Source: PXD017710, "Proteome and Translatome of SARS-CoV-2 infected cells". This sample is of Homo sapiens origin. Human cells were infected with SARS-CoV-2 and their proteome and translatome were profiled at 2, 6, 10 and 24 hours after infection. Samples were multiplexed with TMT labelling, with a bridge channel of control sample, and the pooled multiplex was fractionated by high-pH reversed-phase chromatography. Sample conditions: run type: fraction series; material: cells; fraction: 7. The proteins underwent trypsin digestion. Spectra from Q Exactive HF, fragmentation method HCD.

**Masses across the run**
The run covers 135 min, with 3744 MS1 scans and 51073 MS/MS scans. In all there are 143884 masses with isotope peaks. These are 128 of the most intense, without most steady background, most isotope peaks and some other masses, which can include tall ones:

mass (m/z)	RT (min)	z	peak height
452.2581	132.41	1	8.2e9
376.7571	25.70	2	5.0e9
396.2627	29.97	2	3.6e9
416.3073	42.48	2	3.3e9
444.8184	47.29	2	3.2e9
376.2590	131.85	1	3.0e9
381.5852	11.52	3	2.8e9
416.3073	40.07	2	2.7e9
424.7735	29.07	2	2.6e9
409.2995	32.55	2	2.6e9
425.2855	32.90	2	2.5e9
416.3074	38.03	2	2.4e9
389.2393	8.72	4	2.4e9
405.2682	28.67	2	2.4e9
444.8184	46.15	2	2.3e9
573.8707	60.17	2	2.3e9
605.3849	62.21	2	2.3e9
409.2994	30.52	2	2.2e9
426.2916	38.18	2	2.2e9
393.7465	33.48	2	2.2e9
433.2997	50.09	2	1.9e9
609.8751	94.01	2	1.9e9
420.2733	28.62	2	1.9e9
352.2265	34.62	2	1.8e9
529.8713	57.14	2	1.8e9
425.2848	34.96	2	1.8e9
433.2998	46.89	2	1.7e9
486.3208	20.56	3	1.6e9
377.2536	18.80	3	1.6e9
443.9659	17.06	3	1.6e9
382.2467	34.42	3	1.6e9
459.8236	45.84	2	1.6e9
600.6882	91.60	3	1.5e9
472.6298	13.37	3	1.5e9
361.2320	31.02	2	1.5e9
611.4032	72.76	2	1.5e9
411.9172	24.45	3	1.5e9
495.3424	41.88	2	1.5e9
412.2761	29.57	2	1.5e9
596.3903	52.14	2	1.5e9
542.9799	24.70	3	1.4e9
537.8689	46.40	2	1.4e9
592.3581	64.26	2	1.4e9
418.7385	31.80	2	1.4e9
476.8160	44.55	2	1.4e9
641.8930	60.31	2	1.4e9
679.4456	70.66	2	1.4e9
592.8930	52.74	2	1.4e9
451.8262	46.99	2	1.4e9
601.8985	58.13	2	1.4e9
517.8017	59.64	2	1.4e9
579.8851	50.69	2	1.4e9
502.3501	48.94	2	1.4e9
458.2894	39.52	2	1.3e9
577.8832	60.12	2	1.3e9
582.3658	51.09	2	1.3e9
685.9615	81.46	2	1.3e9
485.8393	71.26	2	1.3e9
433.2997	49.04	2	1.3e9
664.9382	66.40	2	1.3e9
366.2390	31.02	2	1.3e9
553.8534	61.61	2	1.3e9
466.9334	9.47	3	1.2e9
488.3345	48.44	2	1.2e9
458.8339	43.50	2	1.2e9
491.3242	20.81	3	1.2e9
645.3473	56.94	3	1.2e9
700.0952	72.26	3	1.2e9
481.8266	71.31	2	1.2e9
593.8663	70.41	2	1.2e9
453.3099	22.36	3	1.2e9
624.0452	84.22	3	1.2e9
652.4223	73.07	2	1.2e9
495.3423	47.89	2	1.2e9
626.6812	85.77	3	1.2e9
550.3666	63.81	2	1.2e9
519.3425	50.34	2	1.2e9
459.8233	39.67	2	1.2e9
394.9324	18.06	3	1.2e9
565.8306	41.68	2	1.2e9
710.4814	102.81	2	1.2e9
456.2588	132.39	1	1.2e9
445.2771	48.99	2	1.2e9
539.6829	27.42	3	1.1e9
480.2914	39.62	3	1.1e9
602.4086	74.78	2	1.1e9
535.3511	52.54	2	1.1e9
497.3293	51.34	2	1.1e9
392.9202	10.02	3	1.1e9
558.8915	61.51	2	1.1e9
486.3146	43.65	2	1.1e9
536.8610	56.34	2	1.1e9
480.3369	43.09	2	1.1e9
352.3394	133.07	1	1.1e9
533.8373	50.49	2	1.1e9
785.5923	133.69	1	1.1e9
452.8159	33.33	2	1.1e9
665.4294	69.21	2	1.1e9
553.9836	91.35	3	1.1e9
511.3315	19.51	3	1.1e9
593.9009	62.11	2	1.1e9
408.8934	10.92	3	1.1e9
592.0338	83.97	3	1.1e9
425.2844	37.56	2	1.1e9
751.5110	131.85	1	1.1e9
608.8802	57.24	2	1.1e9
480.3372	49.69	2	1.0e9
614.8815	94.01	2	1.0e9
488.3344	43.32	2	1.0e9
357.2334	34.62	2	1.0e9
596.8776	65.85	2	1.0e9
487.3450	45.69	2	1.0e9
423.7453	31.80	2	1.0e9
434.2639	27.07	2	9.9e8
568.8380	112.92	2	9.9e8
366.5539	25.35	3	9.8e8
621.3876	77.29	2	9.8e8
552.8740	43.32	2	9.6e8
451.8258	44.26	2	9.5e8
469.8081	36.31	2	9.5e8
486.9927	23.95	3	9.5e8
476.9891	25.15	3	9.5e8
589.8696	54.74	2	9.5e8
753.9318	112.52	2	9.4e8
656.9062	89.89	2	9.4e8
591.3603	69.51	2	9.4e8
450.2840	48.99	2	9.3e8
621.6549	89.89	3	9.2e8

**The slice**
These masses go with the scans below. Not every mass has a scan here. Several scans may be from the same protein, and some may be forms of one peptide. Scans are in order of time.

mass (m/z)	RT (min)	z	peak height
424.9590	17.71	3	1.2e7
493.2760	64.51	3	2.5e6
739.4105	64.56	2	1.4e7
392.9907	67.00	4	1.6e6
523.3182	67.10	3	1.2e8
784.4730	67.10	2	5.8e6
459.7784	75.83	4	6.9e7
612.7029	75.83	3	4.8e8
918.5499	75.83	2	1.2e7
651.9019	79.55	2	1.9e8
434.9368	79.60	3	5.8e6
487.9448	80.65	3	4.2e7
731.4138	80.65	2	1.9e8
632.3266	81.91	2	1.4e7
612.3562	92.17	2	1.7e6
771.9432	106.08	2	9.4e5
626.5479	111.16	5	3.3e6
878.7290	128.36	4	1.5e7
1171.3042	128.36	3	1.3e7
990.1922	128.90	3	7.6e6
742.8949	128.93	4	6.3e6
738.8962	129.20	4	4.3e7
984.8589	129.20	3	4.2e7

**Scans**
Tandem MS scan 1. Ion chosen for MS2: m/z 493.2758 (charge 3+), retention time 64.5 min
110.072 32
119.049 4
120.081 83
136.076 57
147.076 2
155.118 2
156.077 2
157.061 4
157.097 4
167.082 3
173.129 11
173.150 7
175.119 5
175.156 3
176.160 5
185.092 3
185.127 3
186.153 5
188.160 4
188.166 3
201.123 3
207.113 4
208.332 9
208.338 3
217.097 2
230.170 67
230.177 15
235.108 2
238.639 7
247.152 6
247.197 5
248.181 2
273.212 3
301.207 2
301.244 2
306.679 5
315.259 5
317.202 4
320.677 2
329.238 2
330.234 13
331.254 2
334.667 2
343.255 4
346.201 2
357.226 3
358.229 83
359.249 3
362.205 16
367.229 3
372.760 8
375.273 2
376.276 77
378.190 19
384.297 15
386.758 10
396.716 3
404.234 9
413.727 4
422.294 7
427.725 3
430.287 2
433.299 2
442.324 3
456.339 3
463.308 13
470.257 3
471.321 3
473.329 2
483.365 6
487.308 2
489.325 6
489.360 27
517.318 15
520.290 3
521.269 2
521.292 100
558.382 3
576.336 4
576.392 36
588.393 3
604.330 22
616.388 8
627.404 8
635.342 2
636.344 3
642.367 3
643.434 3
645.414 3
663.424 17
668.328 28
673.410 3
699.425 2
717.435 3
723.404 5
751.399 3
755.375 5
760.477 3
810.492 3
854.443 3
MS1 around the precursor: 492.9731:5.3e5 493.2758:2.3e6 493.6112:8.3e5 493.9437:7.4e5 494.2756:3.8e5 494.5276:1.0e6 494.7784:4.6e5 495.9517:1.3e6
Leading candidate: (tmt)-QYM(ox)FSSLK(tmt)
Conf.: very high
From: X-ray repair cross-complementing protein 5 (XRCC5, P13010)
Explained peaks: y1 (376.276); y2 (489.360); y3 (576.392); y4 (663.424); y5 (810.492); b1 (358.229); b2 (521.292); b3 (668.328); y1-17 (359.249); y3-18 (558.382); y4-18 (645.414); b3-64 (604.330); b4-64 (751.399); a1 (330.234); internal SL-28 (173.129); internal SL (201.123); internal FS-28 (207.113); internal FS-18 (217.097); internal FS (235.108); F immonium (120.081); Y immonium (136.076); whole tag (230.170)

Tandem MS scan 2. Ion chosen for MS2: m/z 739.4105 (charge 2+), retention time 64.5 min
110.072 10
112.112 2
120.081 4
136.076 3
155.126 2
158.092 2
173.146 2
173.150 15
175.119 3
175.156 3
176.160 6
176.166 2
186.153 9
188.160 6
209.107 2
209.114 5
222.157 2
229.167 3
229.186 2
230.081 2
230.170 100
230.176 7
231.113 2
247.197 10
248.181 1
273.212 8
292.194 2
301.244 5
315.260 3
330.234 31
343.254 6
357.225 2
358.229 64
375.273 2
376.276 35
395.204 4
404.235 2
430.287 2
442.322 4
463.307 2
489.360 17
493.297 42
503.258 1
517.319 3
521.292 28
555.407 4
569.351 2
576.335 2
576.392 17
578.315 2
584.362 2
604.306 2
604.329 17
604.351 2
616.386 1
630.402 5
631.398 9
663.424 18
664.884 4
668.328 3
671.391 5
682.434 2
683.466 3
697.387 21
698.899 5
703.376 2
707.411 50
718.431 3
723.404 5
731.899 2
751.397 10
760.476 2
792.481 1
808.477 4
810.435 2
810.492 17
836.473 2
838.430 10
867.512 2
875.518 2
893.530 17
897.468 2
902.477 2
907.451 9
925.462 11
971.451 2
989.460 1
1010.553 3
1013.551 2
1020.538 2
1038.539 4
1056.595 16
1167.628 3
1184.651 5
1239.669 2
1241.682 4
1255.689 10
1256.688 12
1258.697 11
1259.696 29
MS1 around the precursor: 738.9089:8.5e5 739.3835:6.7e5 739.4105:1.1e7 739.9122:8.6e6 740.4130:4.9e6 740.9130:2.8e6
Same neutral mass as scan 1, in a different charge state and at about the same time. The peaks in common include scan 1's b1, b2, b3, y1, y2, y3, y4 and y5.
Leading candidate: (tmt)-QYM(ox)FSSLK(tmt)
Conf.: very high
From: X-ray repair cross-complementing protein 5 (XRCC5, P13010)
Explained peaks: y1 (376.276); y2 (489.360); y3 (576.392); y4 (663.424); y5 (810.492); b1 (358.229); b2 (521.292); b3 (668.328); b6 (989.460); y5-18 (792.481); y6-64 (893.530); y7-64 (1056.595); b3-64 (604.329); b4-64 (751.397); b5-64 (838.430); b6-64 (925.462); b6-18 (971.451); b7-64 (1038.539); a1 (330.234); a2 (493.297); parent-64(2+) (707.411); F immonium (120.081); Y immonium (136.076); whole tag (230.170)
Apparently also in the isolation window: (tmt)-IPEINSSDMSAHVTSPSGR/3 at m/z 738.71, with y1 (175.119); y5 (503.258); b3 (569.351); y6 (604.306); b4 (682.434); y7 (703.376)

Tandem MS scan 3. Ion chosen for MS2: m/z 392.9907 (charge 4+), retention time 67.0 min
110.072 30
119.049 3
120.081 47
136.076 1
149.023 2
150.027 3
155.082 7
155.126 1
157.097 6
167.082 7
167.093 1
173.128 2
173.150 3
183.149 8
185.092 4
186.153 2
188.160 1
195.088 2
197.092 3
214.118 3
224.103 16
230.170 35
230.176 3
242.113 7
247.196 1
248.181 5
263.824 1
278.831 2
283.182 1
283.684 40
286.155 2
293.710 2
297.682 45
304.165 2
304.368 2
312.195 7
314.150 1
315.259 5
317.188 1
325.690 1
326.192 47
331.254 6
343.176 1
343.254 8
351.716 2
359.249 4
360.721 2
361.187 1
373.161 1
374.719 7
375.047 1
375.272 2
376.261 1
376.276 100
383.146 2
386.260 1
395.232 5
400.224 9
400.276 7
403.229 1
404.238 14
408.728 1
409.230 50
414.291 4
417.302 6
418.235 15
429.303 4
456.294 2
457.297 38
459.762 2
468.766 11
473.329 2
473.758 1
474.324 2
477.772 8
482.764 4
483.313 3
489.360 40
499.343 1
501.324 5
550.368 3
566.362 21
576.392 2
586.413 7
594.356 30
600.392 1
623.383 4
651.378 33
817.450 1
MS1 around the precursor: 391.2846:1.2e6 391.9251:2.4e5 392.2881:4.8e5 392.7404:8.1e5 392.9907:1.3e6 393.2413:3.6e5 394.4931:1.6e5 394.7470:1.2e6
Leading candidate: (tmt)-LGGHGPSFPLK(tmt) isolated at M+1
Conf.: very high
From: X-ray repair cross-complementing protein 5 (XRCC5, P13010)
Explained peaks: y1 (376.276); y2 (489.360); y3 (586.413); y3(2+) (293.710); b1 (343.254); b2 (400.276); b3 (457.297); b4 (594.356); b4(2+) (297.682); b5 (651.378); b5(2+) (326.192); b6(2+) (374.719); b7(2+) (418.235); y1-17 (359.249); b5-18(2+) (317.188); b7-18 (817.450); b8-18(2+) (482.764); a1 (315.259); a3 (429.303); a4 (566.362); a5 (623.383); internal GP (155.082); internal PS-28 (157.097); internal PS-18 (167.082); internal GH-28 (167.093); internal PS (185.092); internal GH (195.088); internal GPS-18 (224.103); internal GPS (242.113); H immonium (110.072); F immonium (120.081); whole tag (230.170)

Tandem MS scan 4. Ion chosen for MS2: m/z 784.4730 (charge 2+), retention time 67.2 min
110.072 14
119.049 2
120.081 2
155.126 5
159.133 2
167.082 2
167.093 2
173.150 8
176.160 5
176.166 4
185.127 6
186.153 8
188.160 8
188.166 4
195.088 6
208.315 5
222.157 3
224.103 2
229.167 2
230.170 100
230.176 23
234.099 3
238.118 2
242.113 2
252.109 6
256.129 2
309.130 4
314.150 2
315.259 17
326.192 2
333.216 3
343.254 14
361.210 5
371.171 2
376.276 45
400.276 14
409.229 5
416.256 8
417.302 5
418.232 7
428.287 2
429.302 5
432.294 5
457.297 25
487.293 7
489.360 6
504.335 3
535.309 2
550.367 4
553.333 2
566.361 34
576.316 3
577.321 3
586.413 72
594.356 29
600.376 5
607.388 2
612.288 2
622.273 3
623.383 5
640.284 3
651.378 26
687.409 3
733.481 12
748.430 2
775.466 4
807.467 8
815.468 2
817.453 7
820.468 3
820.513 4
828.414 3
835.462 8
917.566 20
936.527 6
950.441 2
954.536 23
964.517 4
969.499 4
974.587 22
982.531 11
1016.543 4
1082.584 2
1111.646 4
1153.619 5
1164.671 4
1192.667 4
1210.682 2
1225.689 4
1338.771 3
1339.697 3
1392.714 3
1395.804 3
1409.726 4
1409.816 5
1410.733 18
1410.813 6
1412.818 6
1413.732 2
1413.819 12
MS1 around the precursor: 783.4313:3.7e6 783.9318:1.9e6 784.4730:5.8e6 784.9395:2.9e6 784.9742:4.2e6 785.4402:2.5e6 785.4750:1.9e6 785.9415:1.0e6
Leading candidate: (tmt)-LGGHGPSFPLK(tmt)
Conf.: very high
From: X-ray repair cross-complementing protein 5 (XRCC5, P13010)
Explained peaks: y1 (376.276); y2 (489.360); y3 (586.413); y4 (733.481); y5 (820.513); y6 (917.566); y7 (974.587); y8 (1111.646); y10 (1225.689); b1 (343.254); b2 (400.276); b3 (457.297); b4 (594.356); b5 (651.378); b5(2+) (326.192); b6 (748.430); b7 (835.462); b7(2+) (418.232); b8 (982.531); b10 (1192.667); b7-18 (817.453); b7-18(2+) (409.229); b8-18 (964.517); a1 (315.259); a3 (429.302); a4 (566.361); a5 (623.383); a7 (807.467); a8 (954.536); a10 (1164.671); parent-18(2+) (775.466); internal GH-28 (167.093); internal GH (195.088); internal GPS-18 (224.103); internal GPS (242.113); internal GGH (252.109); internal GGHG (309.130); H immonium (110.072); F immonium (120.081); whole tag (230.170)

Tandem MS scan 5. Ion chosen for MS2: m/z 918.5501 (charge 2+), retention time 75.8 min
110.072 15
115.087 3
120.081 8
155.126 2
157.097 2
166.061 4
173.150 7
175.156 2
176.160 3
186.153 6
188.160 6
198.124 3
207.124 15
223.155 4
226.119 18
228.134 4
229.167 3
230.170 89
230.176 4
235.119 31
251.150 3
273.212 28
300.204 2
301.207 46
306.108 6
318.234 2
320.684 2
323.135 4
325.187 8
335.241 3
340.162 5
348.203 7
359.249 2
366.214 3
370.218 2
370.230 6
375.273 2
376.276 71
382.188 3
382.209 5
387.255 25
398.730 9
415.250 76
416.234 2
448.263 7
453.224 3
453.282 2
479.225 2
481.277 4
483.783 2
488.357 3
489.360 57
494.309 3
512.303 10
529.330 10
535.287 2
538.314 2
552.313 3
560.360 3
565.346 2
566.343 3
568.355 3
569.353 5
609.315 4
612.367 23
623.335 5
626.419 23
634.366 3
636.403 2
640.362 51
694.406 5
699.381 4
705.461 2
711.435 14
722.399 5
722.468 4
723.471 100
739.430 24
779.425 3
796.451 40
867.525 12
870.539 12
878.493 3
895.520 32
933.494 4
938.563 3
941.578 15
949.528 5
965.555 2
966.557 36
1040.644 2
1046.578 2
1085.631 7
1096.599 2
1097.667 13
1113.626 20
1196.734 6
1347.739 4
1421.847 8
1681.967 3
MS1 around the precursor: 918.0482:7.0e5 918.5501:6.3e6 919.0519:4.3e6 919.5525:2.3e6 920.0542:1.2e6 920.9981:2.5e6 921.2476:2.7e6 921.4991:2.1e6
Leading candidate: (tmt)-ANPQVGVAFPHIK(tmt)
Conf.: very high
From: X-ray repair cross-complementing protein 5 (XRCC5, P13010)
Explained peaks: y1 (376.276); y2 (489.360); y3 (626.419); y4 (723.471); y5 (870.539); y6 (941.578); y7 (1040.644); y8 (1097.667); y9 (1196.734); y11 (1421.847); b1 (301.207); b2 (415.250); b3 (512.303); b4 (640.362); b5 (739.430); b6 (796.451); b7 (895.520); b8 (966.557); b9 (1113.626); b11 (1347.739); y1-17 (359.249); y4-18 (705.461); b4-17 (623.335); b5-17 (722.399); b6-17 (779.425); b7-17 (878.493); b8-17 (949.528); b9-17 (1096.599); a1 (273.212); a2 (387.255); a4 (612.367); a5 (711.435); a7 (867.525); a8 (938.563); a9 (1085.631); internal VG (157.097); internal PQ-28 (198.124); internal PH-28 (207.124); internal HI-28 (223.155); internal PQ (226.119); internal QV (228.134); internal PH (235.119); internal HI (251.150); internal PQV (325.187); internal NPQ (340.162); internal PHI (348.203); internal FPH (382.188); internal PQVG (382.209); internal AFPH (453.224); internal PQVGV (481.277); internal PQVGVA (552.313); H immonium (110.072); F immonium (120.081); whole tag (230.170)

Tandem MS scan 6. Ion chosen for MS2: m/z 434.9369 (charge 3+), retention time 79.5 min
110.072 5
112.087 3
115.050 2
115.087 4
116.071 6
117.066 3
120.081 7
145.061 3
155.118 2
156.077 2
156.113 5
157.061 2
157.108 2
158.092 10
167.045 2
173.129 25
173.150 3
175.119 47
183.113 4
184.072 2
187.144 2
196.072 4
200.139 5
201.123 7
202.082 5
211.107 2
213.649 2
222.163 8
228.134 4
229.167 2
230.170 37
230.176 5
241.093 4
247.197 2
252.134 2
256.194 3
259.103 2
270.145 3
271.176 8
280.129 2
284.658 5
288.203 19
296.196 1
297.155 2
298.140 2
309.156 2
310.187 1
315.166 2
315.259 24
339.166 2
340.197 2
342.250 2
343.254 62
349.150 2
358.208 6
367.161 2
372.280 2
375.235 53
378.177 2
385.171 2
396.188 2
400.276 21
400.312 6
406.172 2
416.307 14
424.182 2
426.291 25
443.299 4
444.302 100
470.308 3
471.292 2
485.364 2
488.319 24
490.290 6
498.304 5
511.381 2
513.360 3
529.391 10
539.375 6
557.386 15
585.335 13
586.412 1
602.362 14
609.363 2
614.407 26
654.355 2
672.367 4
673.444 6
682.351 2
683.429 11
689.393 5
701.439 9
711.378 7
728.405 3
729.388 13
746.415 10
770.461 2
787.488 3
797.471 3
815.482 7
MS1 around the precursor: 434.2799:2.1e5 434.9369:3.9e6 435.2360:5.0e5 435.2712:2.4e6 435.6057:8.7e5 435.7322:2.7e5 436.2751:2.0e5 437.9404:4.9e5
Leading candidate: (tmt)-LTIGSNLSIR
Conf.: very high
From: X-ray repair cross-complementing protein 5 (XRCC5, P13010)
Explained peaks: y1 (175.119); y2 (288.203); y3 (375.235); y4 (488.319); y5 (602.362); y6 (689.393); y7 (746.415); b1 (343.254); b2 (444.302); b3 (557.386); b4 (614.407); b5 (701.439); b6 (815.482); y1-18 (157.108); y1-17 (158.092); y2-17 (271.176); y3-17 (358.208); y4-18 (470.308); y4-17 (471.292); y5-17 (585.335); y6-17 (672.367); y7-18 (728.405); y7-17 (729.388); b2-18 (426.291); b3-18 (539.375); b5-18 (683.429); b6-18 (797.471); a1 (315.259); a2 (416.307); a3 (529.391); a4 (586.412); a5 (673.444); a6 (787.488); internal GS-28 (117.066); internal GS (145.061); internal LS-28 (173.129); internal LS-18 (183.113); internal SN-18 (184.072); internal NL-28 (200.139); internal LS (201.123); internal SN (202.082); internal NL (228.134); internal GSN-18 (241.093); internal GSN (259.103); internal SNL-18 (297.155); internal SNL (315.166); R-17 immonium (112.087); whole tag (230.170)

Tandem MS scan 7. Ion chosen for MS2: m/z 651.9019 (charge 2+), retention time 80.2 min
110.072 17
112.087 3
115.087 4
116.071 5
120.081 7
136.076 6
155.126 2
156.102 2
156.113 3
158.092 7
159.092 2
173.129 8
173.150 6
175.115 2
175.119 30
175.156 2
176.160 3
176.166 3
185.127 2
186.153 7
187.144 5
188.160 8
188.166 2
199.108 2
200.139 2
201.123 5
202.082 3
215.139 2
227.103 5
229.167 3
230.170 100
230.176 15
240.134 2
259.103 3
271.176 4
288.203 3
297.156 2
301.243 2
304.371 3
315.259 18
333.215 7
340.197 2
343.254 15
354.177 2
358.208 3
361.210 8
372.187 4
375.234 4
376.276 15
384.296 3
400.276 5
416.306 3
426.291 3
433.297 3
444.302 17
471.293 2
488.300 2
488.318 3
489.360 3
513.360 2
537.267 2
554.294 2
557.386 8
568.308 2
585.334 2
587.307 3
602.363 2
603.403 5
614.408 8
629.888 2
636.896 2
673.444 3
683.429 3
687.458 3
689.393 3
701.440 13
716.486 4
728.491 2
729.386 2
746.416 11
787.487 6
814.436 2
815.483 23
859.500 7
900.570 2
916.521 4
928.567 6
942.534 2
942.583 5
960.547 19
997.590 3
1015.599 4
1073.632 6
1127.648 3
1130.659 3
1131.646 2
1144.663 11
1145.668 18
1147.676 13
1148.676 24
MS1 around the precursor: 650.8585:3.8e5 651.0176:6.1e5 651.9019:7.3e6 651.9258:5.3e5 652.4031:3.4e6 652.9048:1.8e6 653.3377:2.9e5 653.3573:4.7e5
Same neutral mass as scan 6, at another charge. Shared peaks include that scan's b6, y1, y2, y3, y4, y5, y6 and y7.
Leading candidate: (tmt)-LTIGSNLSIR
Conf.: very high
From: X-ray repair cross-complementing protein 5 (XRCC5, P13010)
Explained peaks: y1 (175.119); y2 (288.203); y3 (375.234); y4 (488.318); y5 (602.363); y6 (689.393); y7 (746.416); y8 (859.500); y9 (960.547); b1 (343.254); b2 (444.302); b3 (557.386); b4 (614.408); b5 (701.440); b6 (815.483); b7 (928.567); b8 (1015.599); y1-17 (158.092); y2-17 (271.176); y3-17 (358.208); y4-17 (471.293); y5-17 (585.334); y7-17 (729.386); y9-18 (942.534); b2-18 (426.291); b5-18 (683.429); b8-18 (997.590); a1 (315.259); a2 (416.306); a5 (673.444); a6 (787.487); a7 (900.570); internal GSN (259.103); internal IGSN (372.187); R-17 immonium (112.087); whole tag (230.170)

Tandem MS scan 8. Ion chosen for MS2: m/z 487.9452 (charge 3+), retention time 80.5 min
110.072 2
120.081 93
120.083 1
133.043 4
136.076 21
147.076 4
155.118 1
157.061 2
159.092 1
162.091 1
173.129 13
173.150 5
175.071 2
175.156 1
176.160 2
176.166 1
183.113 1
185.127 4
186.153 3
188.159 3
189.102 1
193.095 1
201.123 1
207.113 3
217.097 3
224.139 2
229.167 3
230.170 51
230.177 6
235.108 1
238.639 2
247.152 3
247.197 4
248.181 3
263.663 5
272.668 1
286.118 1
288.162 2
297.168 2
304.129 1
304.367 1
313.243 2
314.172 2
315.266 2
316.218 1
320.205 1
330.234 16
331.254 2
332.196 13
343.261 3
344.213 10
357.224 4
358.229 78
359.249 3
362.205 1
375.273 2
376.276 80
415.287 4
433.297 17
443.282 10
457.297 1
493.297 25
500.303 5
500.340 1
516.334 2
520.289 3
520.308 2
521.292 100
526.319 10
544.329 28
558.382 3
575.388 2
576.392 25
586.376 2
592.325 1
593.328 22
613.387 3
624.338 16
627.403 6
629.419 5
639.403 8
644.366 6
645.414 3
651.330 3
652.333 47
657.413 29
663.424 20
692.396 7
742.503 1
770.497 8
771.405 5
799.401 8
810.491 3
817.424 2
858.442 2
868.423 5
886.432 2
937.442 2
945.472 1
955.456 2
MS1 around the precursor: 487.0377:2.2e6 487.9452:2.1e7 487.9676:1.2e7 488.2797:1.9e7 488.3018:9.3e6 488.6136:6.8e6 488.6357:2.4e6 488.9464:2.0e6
Compared with scan 1, the neutral mass is about 15.99 Da lighter. The peaks in common include scan 1's b1, b2, y1, y3, y4 and y5. Moved by the same mass: scan 1's b3 to 652.333.
Leading candidate: (tmt)-QYMFSSLK(tmt)
Conf.: very high
From: X-ray repair cross-complementing protein 5 (XRCC5, P13010)
Explained peaks: y1 (376.276); y3 (576.392); y4 (663.424); y5 (810.491); b1 (358.229); b2 (521.292); b3 (652.333); b4 (799.401); b5 (886.432); y1-17 (359.249); y3-18 (558.382); y4-18 (645.414); b5-18 (868.423); b6-18 (955.456); a1 (330.234); a2 (493.297); a3 (624.338); a4 (771.405); a5 (858.442); internal SS-28 (147.076); internal SS-18 (157.061); internal SL-28 (173.129); internal SS (175.071); internal SL-18 (183.113); internal SL (201.123); internal FS-28 (207.113); internal FS-18 (217.097); internal FS (235.108); F immonium (120.081); Y immonium (136.076); whole tag (230.170)
Apparently also in the isolation window: (tmt)-NVTLLVC(cam)GK(tmt)/3 at m/z 487.97, with y2 (433.297); b2 (443.282); b3 (544.329); y3 (593.328); b4 (657.413); y4 (692.396); b5 (770.497)

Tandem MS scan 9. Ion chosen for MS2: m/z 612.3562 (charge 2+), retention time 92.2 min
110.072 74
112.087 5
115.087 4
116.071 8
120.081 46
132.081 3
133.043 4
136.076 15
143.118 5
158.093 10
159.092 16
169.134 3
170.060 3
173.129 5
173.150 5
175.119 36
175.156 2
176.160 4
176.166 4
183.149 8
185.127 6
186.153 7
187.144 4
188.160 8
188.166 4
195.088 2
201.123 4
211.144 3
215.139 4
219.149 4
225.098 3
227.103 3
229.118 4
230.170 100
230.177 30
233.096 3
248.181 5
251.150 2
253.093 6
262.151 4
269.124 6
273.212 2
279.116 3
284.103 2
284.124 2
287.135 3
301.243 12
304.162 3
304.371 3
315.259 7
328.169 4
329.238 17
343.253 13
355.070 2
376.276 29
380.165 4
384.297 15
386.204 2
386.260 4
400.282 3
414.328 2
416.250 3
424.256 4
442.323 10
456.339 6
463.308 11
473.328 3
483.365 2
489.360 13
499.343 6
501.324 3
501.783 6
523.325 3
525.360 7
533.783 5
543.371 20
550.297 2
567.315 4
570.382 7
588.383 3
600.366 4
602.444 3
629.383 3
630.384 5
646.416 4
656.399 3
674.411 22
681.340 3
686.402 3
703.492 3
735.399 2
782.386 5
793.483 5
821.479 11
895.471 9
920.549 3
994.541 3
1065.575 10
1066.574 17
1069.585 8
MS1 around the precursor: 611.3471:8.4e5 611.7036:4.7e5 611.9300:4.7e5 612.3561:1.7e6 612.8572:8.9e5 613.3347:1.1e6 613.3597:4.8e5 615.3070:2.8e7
Leading candidate: (tmt)-VITMFVQ(deam)R
Conf.: very high
From: X-ray repair cross-complementing protein 5 (XRCC5, P13010)
Explained peaks: y1 (175.119); y2 (304.162); y4 (550.297); y5 (681.340); y6 (782.386); y7 (895.471); b1 (329.238); b2 (442.323); b3 (543.371); b4 (674.411); b5 (821.479); b6 (920.549); y1-17 (158.093); y2-17 (287.135); y3-17 (386.204); b3-18 (525.360); b4-18 (656.399); a1 (301.243); a2 (414.328); a4 (646.416); a5 (793.483); internal TMF (380.165); R-17 immonium (112.087); F immonium (120.081); whole tag (230.170)

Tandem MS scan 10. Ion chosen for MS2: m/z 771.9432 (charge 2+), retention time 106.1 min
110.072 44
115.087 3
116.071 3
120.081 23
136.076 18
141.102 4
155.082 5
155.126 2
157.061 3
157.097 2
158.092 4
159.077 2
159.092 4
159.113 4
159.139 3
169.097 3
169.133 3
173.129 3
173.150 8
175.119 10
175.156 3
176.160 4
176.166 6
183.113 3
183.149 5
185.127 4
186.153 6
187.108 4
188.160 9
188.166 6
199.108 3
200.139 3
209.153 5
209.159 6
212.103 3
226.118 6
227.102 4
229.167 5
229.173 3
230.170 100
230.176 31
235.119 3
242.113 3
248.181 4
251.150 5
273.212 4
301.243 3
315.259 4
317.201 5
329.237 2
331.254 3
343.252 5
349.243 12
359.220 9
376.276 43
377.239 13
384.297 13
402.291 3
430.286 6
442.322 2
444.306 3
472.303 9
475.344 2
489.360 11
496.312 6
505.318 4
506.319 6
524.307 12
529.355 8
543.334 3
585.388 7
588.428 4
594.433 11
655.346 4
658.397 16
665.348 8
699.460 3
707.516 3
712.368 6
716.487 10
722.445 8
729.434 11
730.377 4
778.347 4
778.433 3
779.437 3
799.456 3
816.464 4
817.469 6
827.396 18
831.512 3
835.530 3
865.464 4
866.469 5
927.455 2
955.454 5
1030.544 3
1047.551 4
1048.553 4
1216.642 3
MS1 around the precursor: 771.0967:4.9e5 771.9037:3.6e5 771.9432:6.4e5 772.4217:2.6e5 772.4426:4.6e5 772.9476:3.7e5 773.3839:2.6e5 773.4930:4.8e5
Leading candidate: (tmt)-FFMGN(deam)QVLK(tmt)
Conf.: very high
From: X-ray repair cross-complementing protein 5 (XRCC5, P13010)
Explained peaks: y1 (376.276); y2 (489.360); y3 (588.428); y4 (716.487); y5 (831.512); b1 (377.239); b2 (524.307); b3 (655.346); b4 (712.368); b5 (827.396); b6 (955.454); y4-17 (699.460); a1 (349.243); a2 (496.312); a6 (927.455); F immonium (120.081); whole tag (230.170)

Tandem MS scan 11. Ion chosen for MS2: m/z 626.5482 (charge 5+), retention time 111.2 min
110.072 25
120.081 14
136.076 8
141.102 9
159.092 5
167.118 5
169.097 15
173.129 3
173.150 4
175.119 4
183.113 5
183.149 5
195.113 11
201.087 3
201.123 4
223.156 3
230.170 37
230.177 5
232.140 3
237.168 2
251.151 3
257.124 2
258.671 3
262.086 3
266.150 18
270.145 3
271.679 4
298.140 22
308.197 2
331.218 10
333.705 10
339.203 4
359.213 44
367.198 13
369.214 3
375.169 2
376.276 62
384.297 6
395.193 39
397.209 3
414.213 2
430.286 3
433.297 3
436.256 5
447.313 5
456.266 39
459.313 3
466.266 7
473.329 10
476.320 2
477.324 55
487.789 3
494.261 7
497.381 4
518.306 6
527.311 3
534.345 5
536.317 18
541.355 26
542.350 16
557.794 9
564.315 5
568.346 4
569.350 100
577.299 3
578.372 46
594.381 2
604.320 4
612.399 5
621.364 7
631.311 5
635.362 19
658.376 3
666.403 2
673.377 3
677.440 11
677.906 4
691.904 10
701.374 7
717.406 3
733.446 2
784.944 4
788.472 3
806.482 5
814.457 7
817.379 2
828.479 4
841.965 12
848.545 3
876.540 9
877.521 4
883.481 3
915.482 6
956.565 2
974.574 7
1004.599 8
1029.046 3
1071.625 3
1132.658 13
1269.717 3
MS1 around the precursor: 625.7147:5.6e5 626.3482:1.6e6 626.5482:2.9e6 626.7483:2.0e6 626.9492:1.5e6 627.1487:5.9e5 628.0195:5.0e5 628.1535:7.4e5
Leading candidate: (tmt)-EPLPPIQQHIWNM(ox)LNPPAEVTTK(tmt) isolated at M+1
Conf.: very high
From: X-ray repair cross-complementing protein 5 (XRCC5, P13010)
Explained peaks: y1 (376.276); y2 (477.324); y3 (578.372); y4 (677.440); y5 (806.482); y6 (877.521); y7 (974.574); y7(2+) (487.789); y8 (1071.625); y8(2+) (536.317); b1 (359.213); b2 (456.266); b3 (569.350); b4 (666.403); b6 (876.540); b7 (1004.599); b8 (1132.658); b9 (1269.717); b9(2+) (635.362); b10(2+) (691.904); b11(2+) (784.944); b12(2+) (841.965); b13(2+) (915.482); b15(2+) (1029.046); y2-18 (459.313); y5-18 (788.472); y7-18 (956.565); y8-18(2+) (527.311); a1 (331.218); a3 (541.355); a6 (848.545); internal PA-28 (141.102); internal PP-28 (167.118); internal PA (169.097); internal VT-28 (173.129); internal VT-18 (183.113); internal PP (195.113); internal AE (201.087); internal VT (201.123); internal HI-28 (223.156); internal HI (251.151); internal QQ (257.124); internal NM(ox) (262.086); internal PPA (266.150); internal PAE (298.140); internal PLP (308.197); internal PIQ (339.203); internal NM(ox)L (375.169); internal PPAE (395.193); internal PAEV (397.209); internal IWN (414.213); internal PPIQ (436.256); internal PPAEV (494.261); internal PPIQQ (564.315); internal PIQQH (604.320); internal PPIQQH (701.374); internal PIQQHI (717.406); H immonium (110.072); W immonium (159.092); whole tag (230.170)

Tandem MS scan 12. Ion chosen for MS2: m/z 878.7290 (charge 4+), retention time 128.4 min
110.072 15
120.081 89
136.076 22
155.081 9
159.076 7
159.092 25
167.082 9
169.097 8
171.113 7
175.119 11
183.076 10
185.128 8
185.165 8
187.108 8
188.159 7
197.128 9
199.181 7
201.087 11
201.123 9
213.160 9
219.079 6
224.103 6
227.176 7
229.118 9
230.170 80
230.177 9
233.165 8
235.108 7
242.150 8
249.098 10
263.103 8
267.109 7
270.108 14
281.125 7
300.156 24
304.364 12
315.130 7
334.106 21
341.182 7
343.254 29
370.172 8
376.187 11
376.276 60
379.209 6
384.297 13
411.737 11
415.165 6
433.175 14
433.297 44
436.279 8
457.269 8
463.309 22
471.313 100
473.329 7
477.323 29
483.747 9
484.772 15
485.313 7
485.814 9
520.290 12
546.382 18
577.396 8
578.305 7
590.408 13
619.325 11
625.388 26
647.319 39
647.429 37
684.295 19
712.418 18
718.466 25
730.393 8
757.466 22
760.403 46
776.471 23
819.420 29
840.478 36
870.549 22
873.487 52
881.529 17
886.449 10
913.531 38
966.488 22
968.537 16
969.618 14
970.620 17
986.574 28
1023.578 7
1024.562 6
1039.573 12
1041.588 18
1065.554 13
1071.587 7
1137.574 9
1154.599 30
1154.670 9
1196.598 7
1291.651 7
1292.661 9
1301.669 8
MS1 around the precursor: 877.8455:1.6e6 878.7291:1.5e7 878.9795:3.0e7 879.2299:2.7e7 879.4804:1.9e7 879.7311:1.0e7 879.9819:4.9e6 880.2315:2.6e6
Leading candidate: (tmt)-IQPGSQQADFLDALIVSMDVIQHETIGK(tmt)
Conf.: very high
From: X-ray repair cross-complementing protein 5 (XRCC5, P13010)
Explained peaks: y1 (376.276); y2 (433.297); y3 (546.382); y4 (647.429); y5 (776.471); y6 (913.531); y6(2+) (457.269); y7 (1041.588); y8 (1154.670); b1 (343.254); b2 (471.313); b4 (625.388); b5 (712.418); b6 (840.478); b7 (968.537); b8 (1039.573); b9 (1154.599); b10 (1301.669); y7-18 (1023.578); y7-17 (1024.562); b9-17 (1137.574); internal LDA (300.156); internal QAD (315.130); internal SMD (334.106); internal QPGS (370.172); internal DFL (376.187); internal IQH (379.209); internal VSMD (433.175); H immonium (110.072); F immonium (120.081); whole tag (230.170)

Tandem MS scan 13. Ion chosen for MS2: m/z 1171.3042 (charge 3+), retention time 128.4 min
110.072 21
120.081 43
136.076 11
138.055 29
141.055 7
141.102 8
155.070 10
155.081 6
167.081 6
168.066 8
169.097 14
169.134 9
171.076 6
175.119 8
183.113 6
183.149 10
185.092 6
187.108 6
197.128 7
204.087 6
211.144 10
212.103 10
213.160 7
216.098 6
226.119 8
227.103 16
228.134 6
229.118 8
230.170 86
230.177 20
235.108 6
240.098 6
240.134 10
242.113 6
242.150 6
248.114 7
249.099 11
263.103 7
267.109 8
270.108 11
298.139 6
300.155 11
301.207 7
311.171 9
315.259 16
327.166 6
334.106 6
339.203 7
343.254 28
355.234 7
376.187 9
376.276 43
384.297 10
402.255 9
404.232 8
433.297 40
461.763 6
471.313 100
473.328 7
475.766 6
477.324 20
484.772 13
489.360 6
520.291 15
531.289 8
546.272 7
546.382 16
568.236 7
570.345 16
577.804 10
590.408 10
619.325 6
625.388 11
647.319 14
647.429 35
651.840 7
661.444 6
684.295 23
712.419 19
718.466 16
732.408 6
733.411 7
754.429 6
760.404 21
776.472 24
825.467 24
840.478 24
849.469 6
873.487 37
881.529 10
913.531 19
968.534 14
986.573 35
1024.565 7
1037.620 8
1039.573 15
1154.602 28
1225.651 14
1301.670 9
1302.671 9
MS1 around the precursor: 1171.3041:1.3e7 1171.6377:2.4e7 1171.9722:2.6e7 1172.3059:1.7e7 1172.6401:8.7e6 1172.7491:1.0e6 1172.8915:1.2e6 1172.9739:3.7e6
The same neutral mass as scan 12, in a different charge state and at about the same time. Recurring here: scan 12's b9, b10, y1, y2, y3, y4, y5 and y6.
Leading candidate: (tmt)-IQPGSQQADFLDALIVSMDVIQHETIGK(tmt)
Conf.: very high
From: X-ray repair cross-complementing protein 5 (XRCC5, P13010)
Explained peaks: y1 (376.276); y2 (433.297); y3 (546.382); y4 (647.429); y5 (776.472); y6 (913.531); b1 (343.254); b2 (471.313); b4 (625.388); b5 (712.419); b6 (840.478); b7 (968.534); b8 (1039.573); b9 (1154.602); b10 (1301.670); y7-17 (1024.565); a1 (315.259); internal PGS (242.113); internal LDA (300.155); internal SMD (334.106); internal DFL (376.187); H immonium (110.072); F immonium (120.081); whole tag (230.170); b10 13C (1302.671)

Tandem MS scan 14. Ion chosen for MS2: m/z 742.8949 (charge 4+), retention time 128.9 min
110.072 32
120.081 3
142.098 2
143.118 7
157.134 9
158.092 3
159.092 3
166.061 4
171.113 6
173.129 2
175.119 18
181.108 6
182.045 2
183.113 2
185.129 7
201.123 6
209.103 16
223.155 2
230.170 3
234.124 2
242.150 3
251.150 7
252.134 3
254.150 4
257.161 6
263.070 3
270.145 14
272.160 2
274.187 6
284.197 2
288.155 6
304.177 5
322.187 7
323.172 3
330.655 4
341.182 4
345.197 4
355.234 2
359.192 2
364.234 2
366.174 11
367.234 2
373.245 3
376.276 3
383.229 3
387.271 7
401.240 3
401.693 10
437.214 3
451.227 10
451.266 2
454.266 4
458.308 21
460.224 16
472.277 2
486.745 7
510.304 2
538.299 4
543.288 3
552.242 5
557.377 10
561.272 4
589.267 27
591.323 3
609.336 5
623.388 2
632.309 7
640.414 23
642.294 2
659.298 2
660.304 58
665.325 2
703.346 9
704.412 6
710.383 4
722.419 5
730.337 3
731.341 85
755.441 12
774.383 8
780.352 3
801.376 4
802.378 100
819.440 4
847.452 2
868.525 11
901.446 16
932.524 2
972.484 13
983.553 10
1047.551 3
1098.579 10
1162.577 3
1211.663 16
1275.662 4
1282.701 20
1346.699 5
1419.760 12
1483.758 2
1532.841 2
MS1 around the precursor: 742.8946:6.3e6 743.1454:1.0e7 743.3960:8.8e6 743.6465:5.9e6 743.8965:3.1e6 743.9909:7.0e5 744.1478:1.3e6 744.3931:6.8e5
Leading candidate: (tmt)-DDEAAAVALSSLIHALDDLDM(ox)VAIVR
Conf.: very high
From: X-ray repair cross-complementing protein 5 (XRCC5, P13010)
Explained peaks: y1 (175.119); y2 (274.187); y3 (387.271); y4 (458.308); y5 (557.377); y6 (704.412); y7 (819.440); y8 (932.524); y9 (1047.551); y10 (1162.577); y11 (1275.662); y12 (1346.699); y13 (1483.758); b1 (345.197); b2 (460.224); b3 (589.267); b4 (660.304); b5 (731.341); b6 (802.378); b7 (901.446); b8 (972.484); b15(2+) (847.452); y1-17 (158.092); y2-17 (257.161); y6-64 (640.414); y7-64 (755.441); y8-64 (868.525); y9-64 (983.553); y10-64 (1098.579); y11-64 (1211.663); y12-64 (1282.701); y13-64 (1419.760); y14-64 (1532.841); b4-18 (642.294); a3 (561.272); a4 (632.309); a5 (703.346); a6 (774.383); internal AV-28 (143.118); internal AL-28 (157.134); internal AV (171.113); internal LS-28 (173.129); internal HA-28 (181.108); internal LS-18 (183.113); internal AL (185.129); internal LS (201.123); internal HA (209.103); internal IH-28 (223.155); internal AAV (242.150); internal IH (251.150); internal ALS-18 (254.150); internal DM(ox) (263.070); internal LSS-18 (270.145); internal ALS (272.160); internal VAL (284.197); internal LSS (288.155); internal IHA (322.187); internal AVAL (355.234); internal ALSS (359.192); internal LIH (364.234); internal LSSL (401.240); internal HALD (437.214); internal SLIH (451.266); H immonium (110.072); whole tag (230.170)

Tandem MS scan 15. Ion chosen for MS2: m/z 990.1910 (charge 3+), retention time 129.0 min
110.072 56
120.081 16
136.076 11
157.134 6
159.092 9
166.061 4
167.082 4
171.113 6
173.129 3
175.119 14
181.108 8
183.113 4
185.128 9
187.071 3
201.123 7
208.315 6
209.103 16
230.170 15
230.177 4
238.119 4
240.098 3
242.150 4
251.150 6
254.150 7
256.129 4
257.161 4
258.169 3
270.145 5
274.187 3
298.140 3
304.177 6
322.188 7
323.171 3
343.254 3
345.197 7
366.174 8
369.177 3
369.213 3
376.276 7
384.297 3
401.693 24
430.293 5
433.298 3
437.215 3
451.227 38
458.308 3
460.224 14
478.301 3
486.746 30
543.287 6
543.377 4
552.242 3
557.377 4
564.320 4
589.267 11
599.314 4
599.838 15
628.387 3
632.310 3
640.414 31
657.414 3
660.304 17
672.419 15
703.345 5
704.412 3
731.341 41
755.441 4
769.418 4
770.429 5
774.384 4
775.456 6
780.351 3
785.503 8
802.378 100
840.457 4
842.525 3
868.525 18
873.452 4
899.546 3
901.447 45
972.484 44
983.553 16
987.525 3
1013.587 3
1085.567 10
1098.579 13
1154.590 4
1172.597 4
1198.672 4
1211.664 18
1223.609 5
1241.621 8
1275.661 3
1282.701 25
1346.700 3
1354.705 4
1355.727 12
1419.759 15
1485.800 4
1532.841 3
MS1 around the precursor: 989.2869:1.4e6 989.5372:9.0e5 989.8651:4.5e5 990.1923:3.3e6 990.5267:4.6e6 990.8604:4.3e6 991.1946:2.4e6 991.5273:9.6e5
The same neutral mass as scan 14, at another charge and at about the same time. Recurring here: scan 14's b8, y1, y2, y4, y5, y6, y11 and y12.
Leading candidate: (tmt)-DDEAAAVALSSLIHALDDLDM(ox)VAIVR
Conf.: very high
From: X-ray repair cross-complementing protein 5 (XRCC5, P13010)
Explained peaks: y1 (175.119); y2 (274.187); y4 (458.308); y5 (557.377); y6 (704.412); y11 (1275.661); y12 (1346.700); b1 (345.197); b2 (460.224); b3 (589.267); b4 (660.304); b5 (731.341); b6 (802.378); b7 (901.447); b8 (972.484); b9 (1085.567); b10 (1172.597); b13 (1485.800); y2-17 (257.161); y6-64 (640.414); y7-64 (755.441); y8-64 (868.525); y9-64 (983.553); y10-64 (1098.579); y11-64 (1211.664); y12-64 (1282.701); y13-64 (1419.759); y14-64 (1532.841); b10-18 (1154.590); b11-18 (1241.621); b12-18 (1354.705); a4 (632.310); a5 (703.345); a6 (774.384); a7 (873.452); internal AL-28 (157.134); internal AV (171.113); internal LS-28 (173.129); internal HA-28 (181.108); internal LS-18 (183.113); internal AL (185.128); internal LS (201.123); internal HA (209.103); internal AAV (242.150); internal IH (251.150); internal IHA (322.188); internal HALD (437.215); H immonium (110.072); whole tag (230.170)

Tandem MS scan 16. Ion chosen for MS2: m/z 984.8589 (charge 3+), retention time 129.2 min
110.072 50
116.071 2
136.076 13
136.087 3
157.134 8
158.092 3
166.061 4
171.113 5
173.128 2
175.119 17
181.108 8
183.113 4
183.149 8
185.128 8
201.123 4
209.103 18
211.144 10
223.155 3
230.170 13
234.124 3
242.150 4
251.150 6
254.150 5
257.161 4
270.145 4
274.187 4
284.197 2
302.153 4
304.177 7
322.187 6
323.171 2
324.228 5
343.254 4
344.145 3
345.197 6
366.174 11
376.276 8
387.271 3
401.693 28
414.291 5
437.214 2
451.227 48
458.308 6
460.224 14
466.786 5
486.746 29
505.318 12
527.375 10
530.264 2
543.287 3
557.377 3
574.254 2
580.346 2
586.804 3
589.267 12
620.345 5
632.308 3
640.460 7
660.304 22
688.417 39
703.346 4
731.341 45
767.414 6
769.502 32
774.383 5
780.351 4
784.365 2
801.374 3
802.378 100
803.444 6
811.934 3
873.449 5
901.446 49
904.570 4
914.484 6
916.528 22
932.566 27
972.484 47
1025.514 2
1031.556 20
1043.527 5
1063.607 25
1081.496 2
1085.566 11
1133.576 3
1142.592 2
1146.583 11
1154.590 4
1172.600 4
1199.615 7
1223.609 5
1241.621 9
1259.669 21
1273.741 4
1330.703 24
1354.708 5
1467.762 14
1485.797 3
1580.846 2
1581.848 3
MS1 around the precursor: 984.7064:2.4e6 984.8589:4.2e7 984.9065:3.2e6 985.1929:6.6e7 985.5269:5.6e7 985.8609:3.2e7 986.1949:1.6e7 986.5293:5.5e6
Against scan 14, the neutral mass is about 16.00 Da lighter. The peaks in common include scan 14's b6, b7, b8, y1, y2, y3, y4 and y5. Shifted by that mass: scan 14's y6 to 688.417, y7 to 803.444, y8 to 916.528, y9 to 1031.556, y10 to 1146.583.
Leading candidate: (tmt)-DDEAAAVALSSLIHALDDLDMVAIVR
Conf.: very high
From: X-ray repair cross-complementing protein 5 (XRCC5, P13010)
Explained peaks: y1 (175.119); y2 (274.187); y3 (387.271); y4 (458.308); y5 (557.377); y6 (688.417); y7 (803.444); y8 (916.528); y9 (1031.556); y10 (1146.583); y11 (1259.669); y12 (1330.703); y13 (1467.762); y14 (1580.846); b1 (345.197); b2 (460.224); b3 (589.267); b4 (660.304); b5 (731.341); b6 (802.378); b7 (901.446); b8 (972.484); b9 (1085.566); b10 (1172.600); b13 (1485.797); b14(2+) (811.934); y1-17 (158.092); y2-17 (257.161); b6-18 (784.365); b10-18 (1154.590); b11-18 (1241.621); b12-18 (1354.708); a4 (632.308); a5 (703.346); a6 (774.383); a7 (873.449); internal AL-28 (157.134); internal AV (171.113); internal LS-28 (173.128); internal HA-28 (181.108); internal LS-18 (183.113); internal AL (185.128); internal LS (201.123); internal HA (209.103); internal IH-28 (223.155); internal AAV (242.150); internal IH (251.150); internal VAL (284.197); internal MVA (302.153); internal IHA (322.187); internal LDD (344.145); internal HALD (437.214); H immonium (110.072); whole tag (230.170); y14 13C (1581.848)

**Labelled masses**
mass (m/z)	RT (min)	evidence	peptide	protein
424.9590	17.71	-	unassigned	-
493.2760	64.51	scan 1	(tmt)-QYM(ox)FSSLK(tmt)	XRCC5
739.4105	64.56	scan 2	(tmt)-QYM(ox)FSSLK(tmt)	XRCC5
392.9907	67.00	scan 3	(tmt)-LGGHGPSFPLK(tmt) isolated at M+1	XRCC5
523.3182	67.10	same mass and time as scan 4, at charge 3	(tmt)-LGGHGPSFPLK(tmt)	XRCC5
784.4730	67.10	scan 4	(tmt)-LGGHGPSFPLK(tmt)	XRCC5
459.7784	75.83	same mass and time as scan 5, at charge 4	(tmt)-ANPQVGVAFPHIK(tmt)	XRCC5
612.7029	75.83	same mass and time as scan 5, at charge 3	(tmt)-ANPQVGVAFPHIK(tmt)	XRCC5
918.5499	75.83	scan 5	(tmt)-ANPQVGVAFPHIK(tmt)	XRCC5
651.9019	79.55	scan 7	(tmt)-LTIGSNLSIR	XRCC5
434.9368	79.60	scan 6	(tmt)-LTIGSNLSIR	XRCC5
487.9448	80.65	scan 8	(tmt)-QYMFSSLK(tmt)	XRCC5
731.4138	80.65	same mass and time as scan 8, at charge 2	(tmt)-QYMFSSLK(tmt)	XRCC5
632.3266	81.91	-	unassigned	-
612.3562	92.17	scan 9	(tmt)-VITMFVQ(deam)R	XRCC5
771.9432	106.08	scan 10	(tmt)-FFMGN(deam)QVLK(tmt)	XRCC5
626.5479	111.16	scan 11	(tmt)-EPLPPIQQHIWNM(ox)LNPPAEVTTK(tmt) isolated at M+1	XRCC5
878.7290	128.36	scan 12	(tmt)-IQPGSQQADFLDALIVSMDVIQHETIGK(tmt)	XRCC5
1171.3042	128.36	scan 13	(tmt)-IQPGSQQADFLDALIVSMDVIQHETIGK(tmt)	XRCC5
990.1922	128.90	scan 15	(tmt)-DDEAAAVALSSLIHALDDLDM(ox)VAIVR	XRCC5
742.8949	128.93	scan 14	(tmt)-DDEAAAVALSSLIHALDDLDM(ox)VAIVR	XRCC5
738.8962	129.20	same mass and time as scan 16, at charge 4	(tmt)-DDEAAAVALSSLIHALDDLDMVAIVR	XRCC5
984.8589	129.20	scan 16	(tmt)-DDEAAAVALSSLIHALDDLDMVAIVR	XRCC5

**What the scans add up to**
- Scans 1, 2, 3, 4, 5, 6, 7, 8, 9, 10, 11, 12, 13, 14, 15 and 16: 9 peptides of X-ray repair cross-complementing protein 5 (XRCC5, P13010). These scans cover residues 37-44, 98-125, 185-195, 251-260, 355-363, 369-394, 401-413, 432-439 and 503-525 of its 732 residues.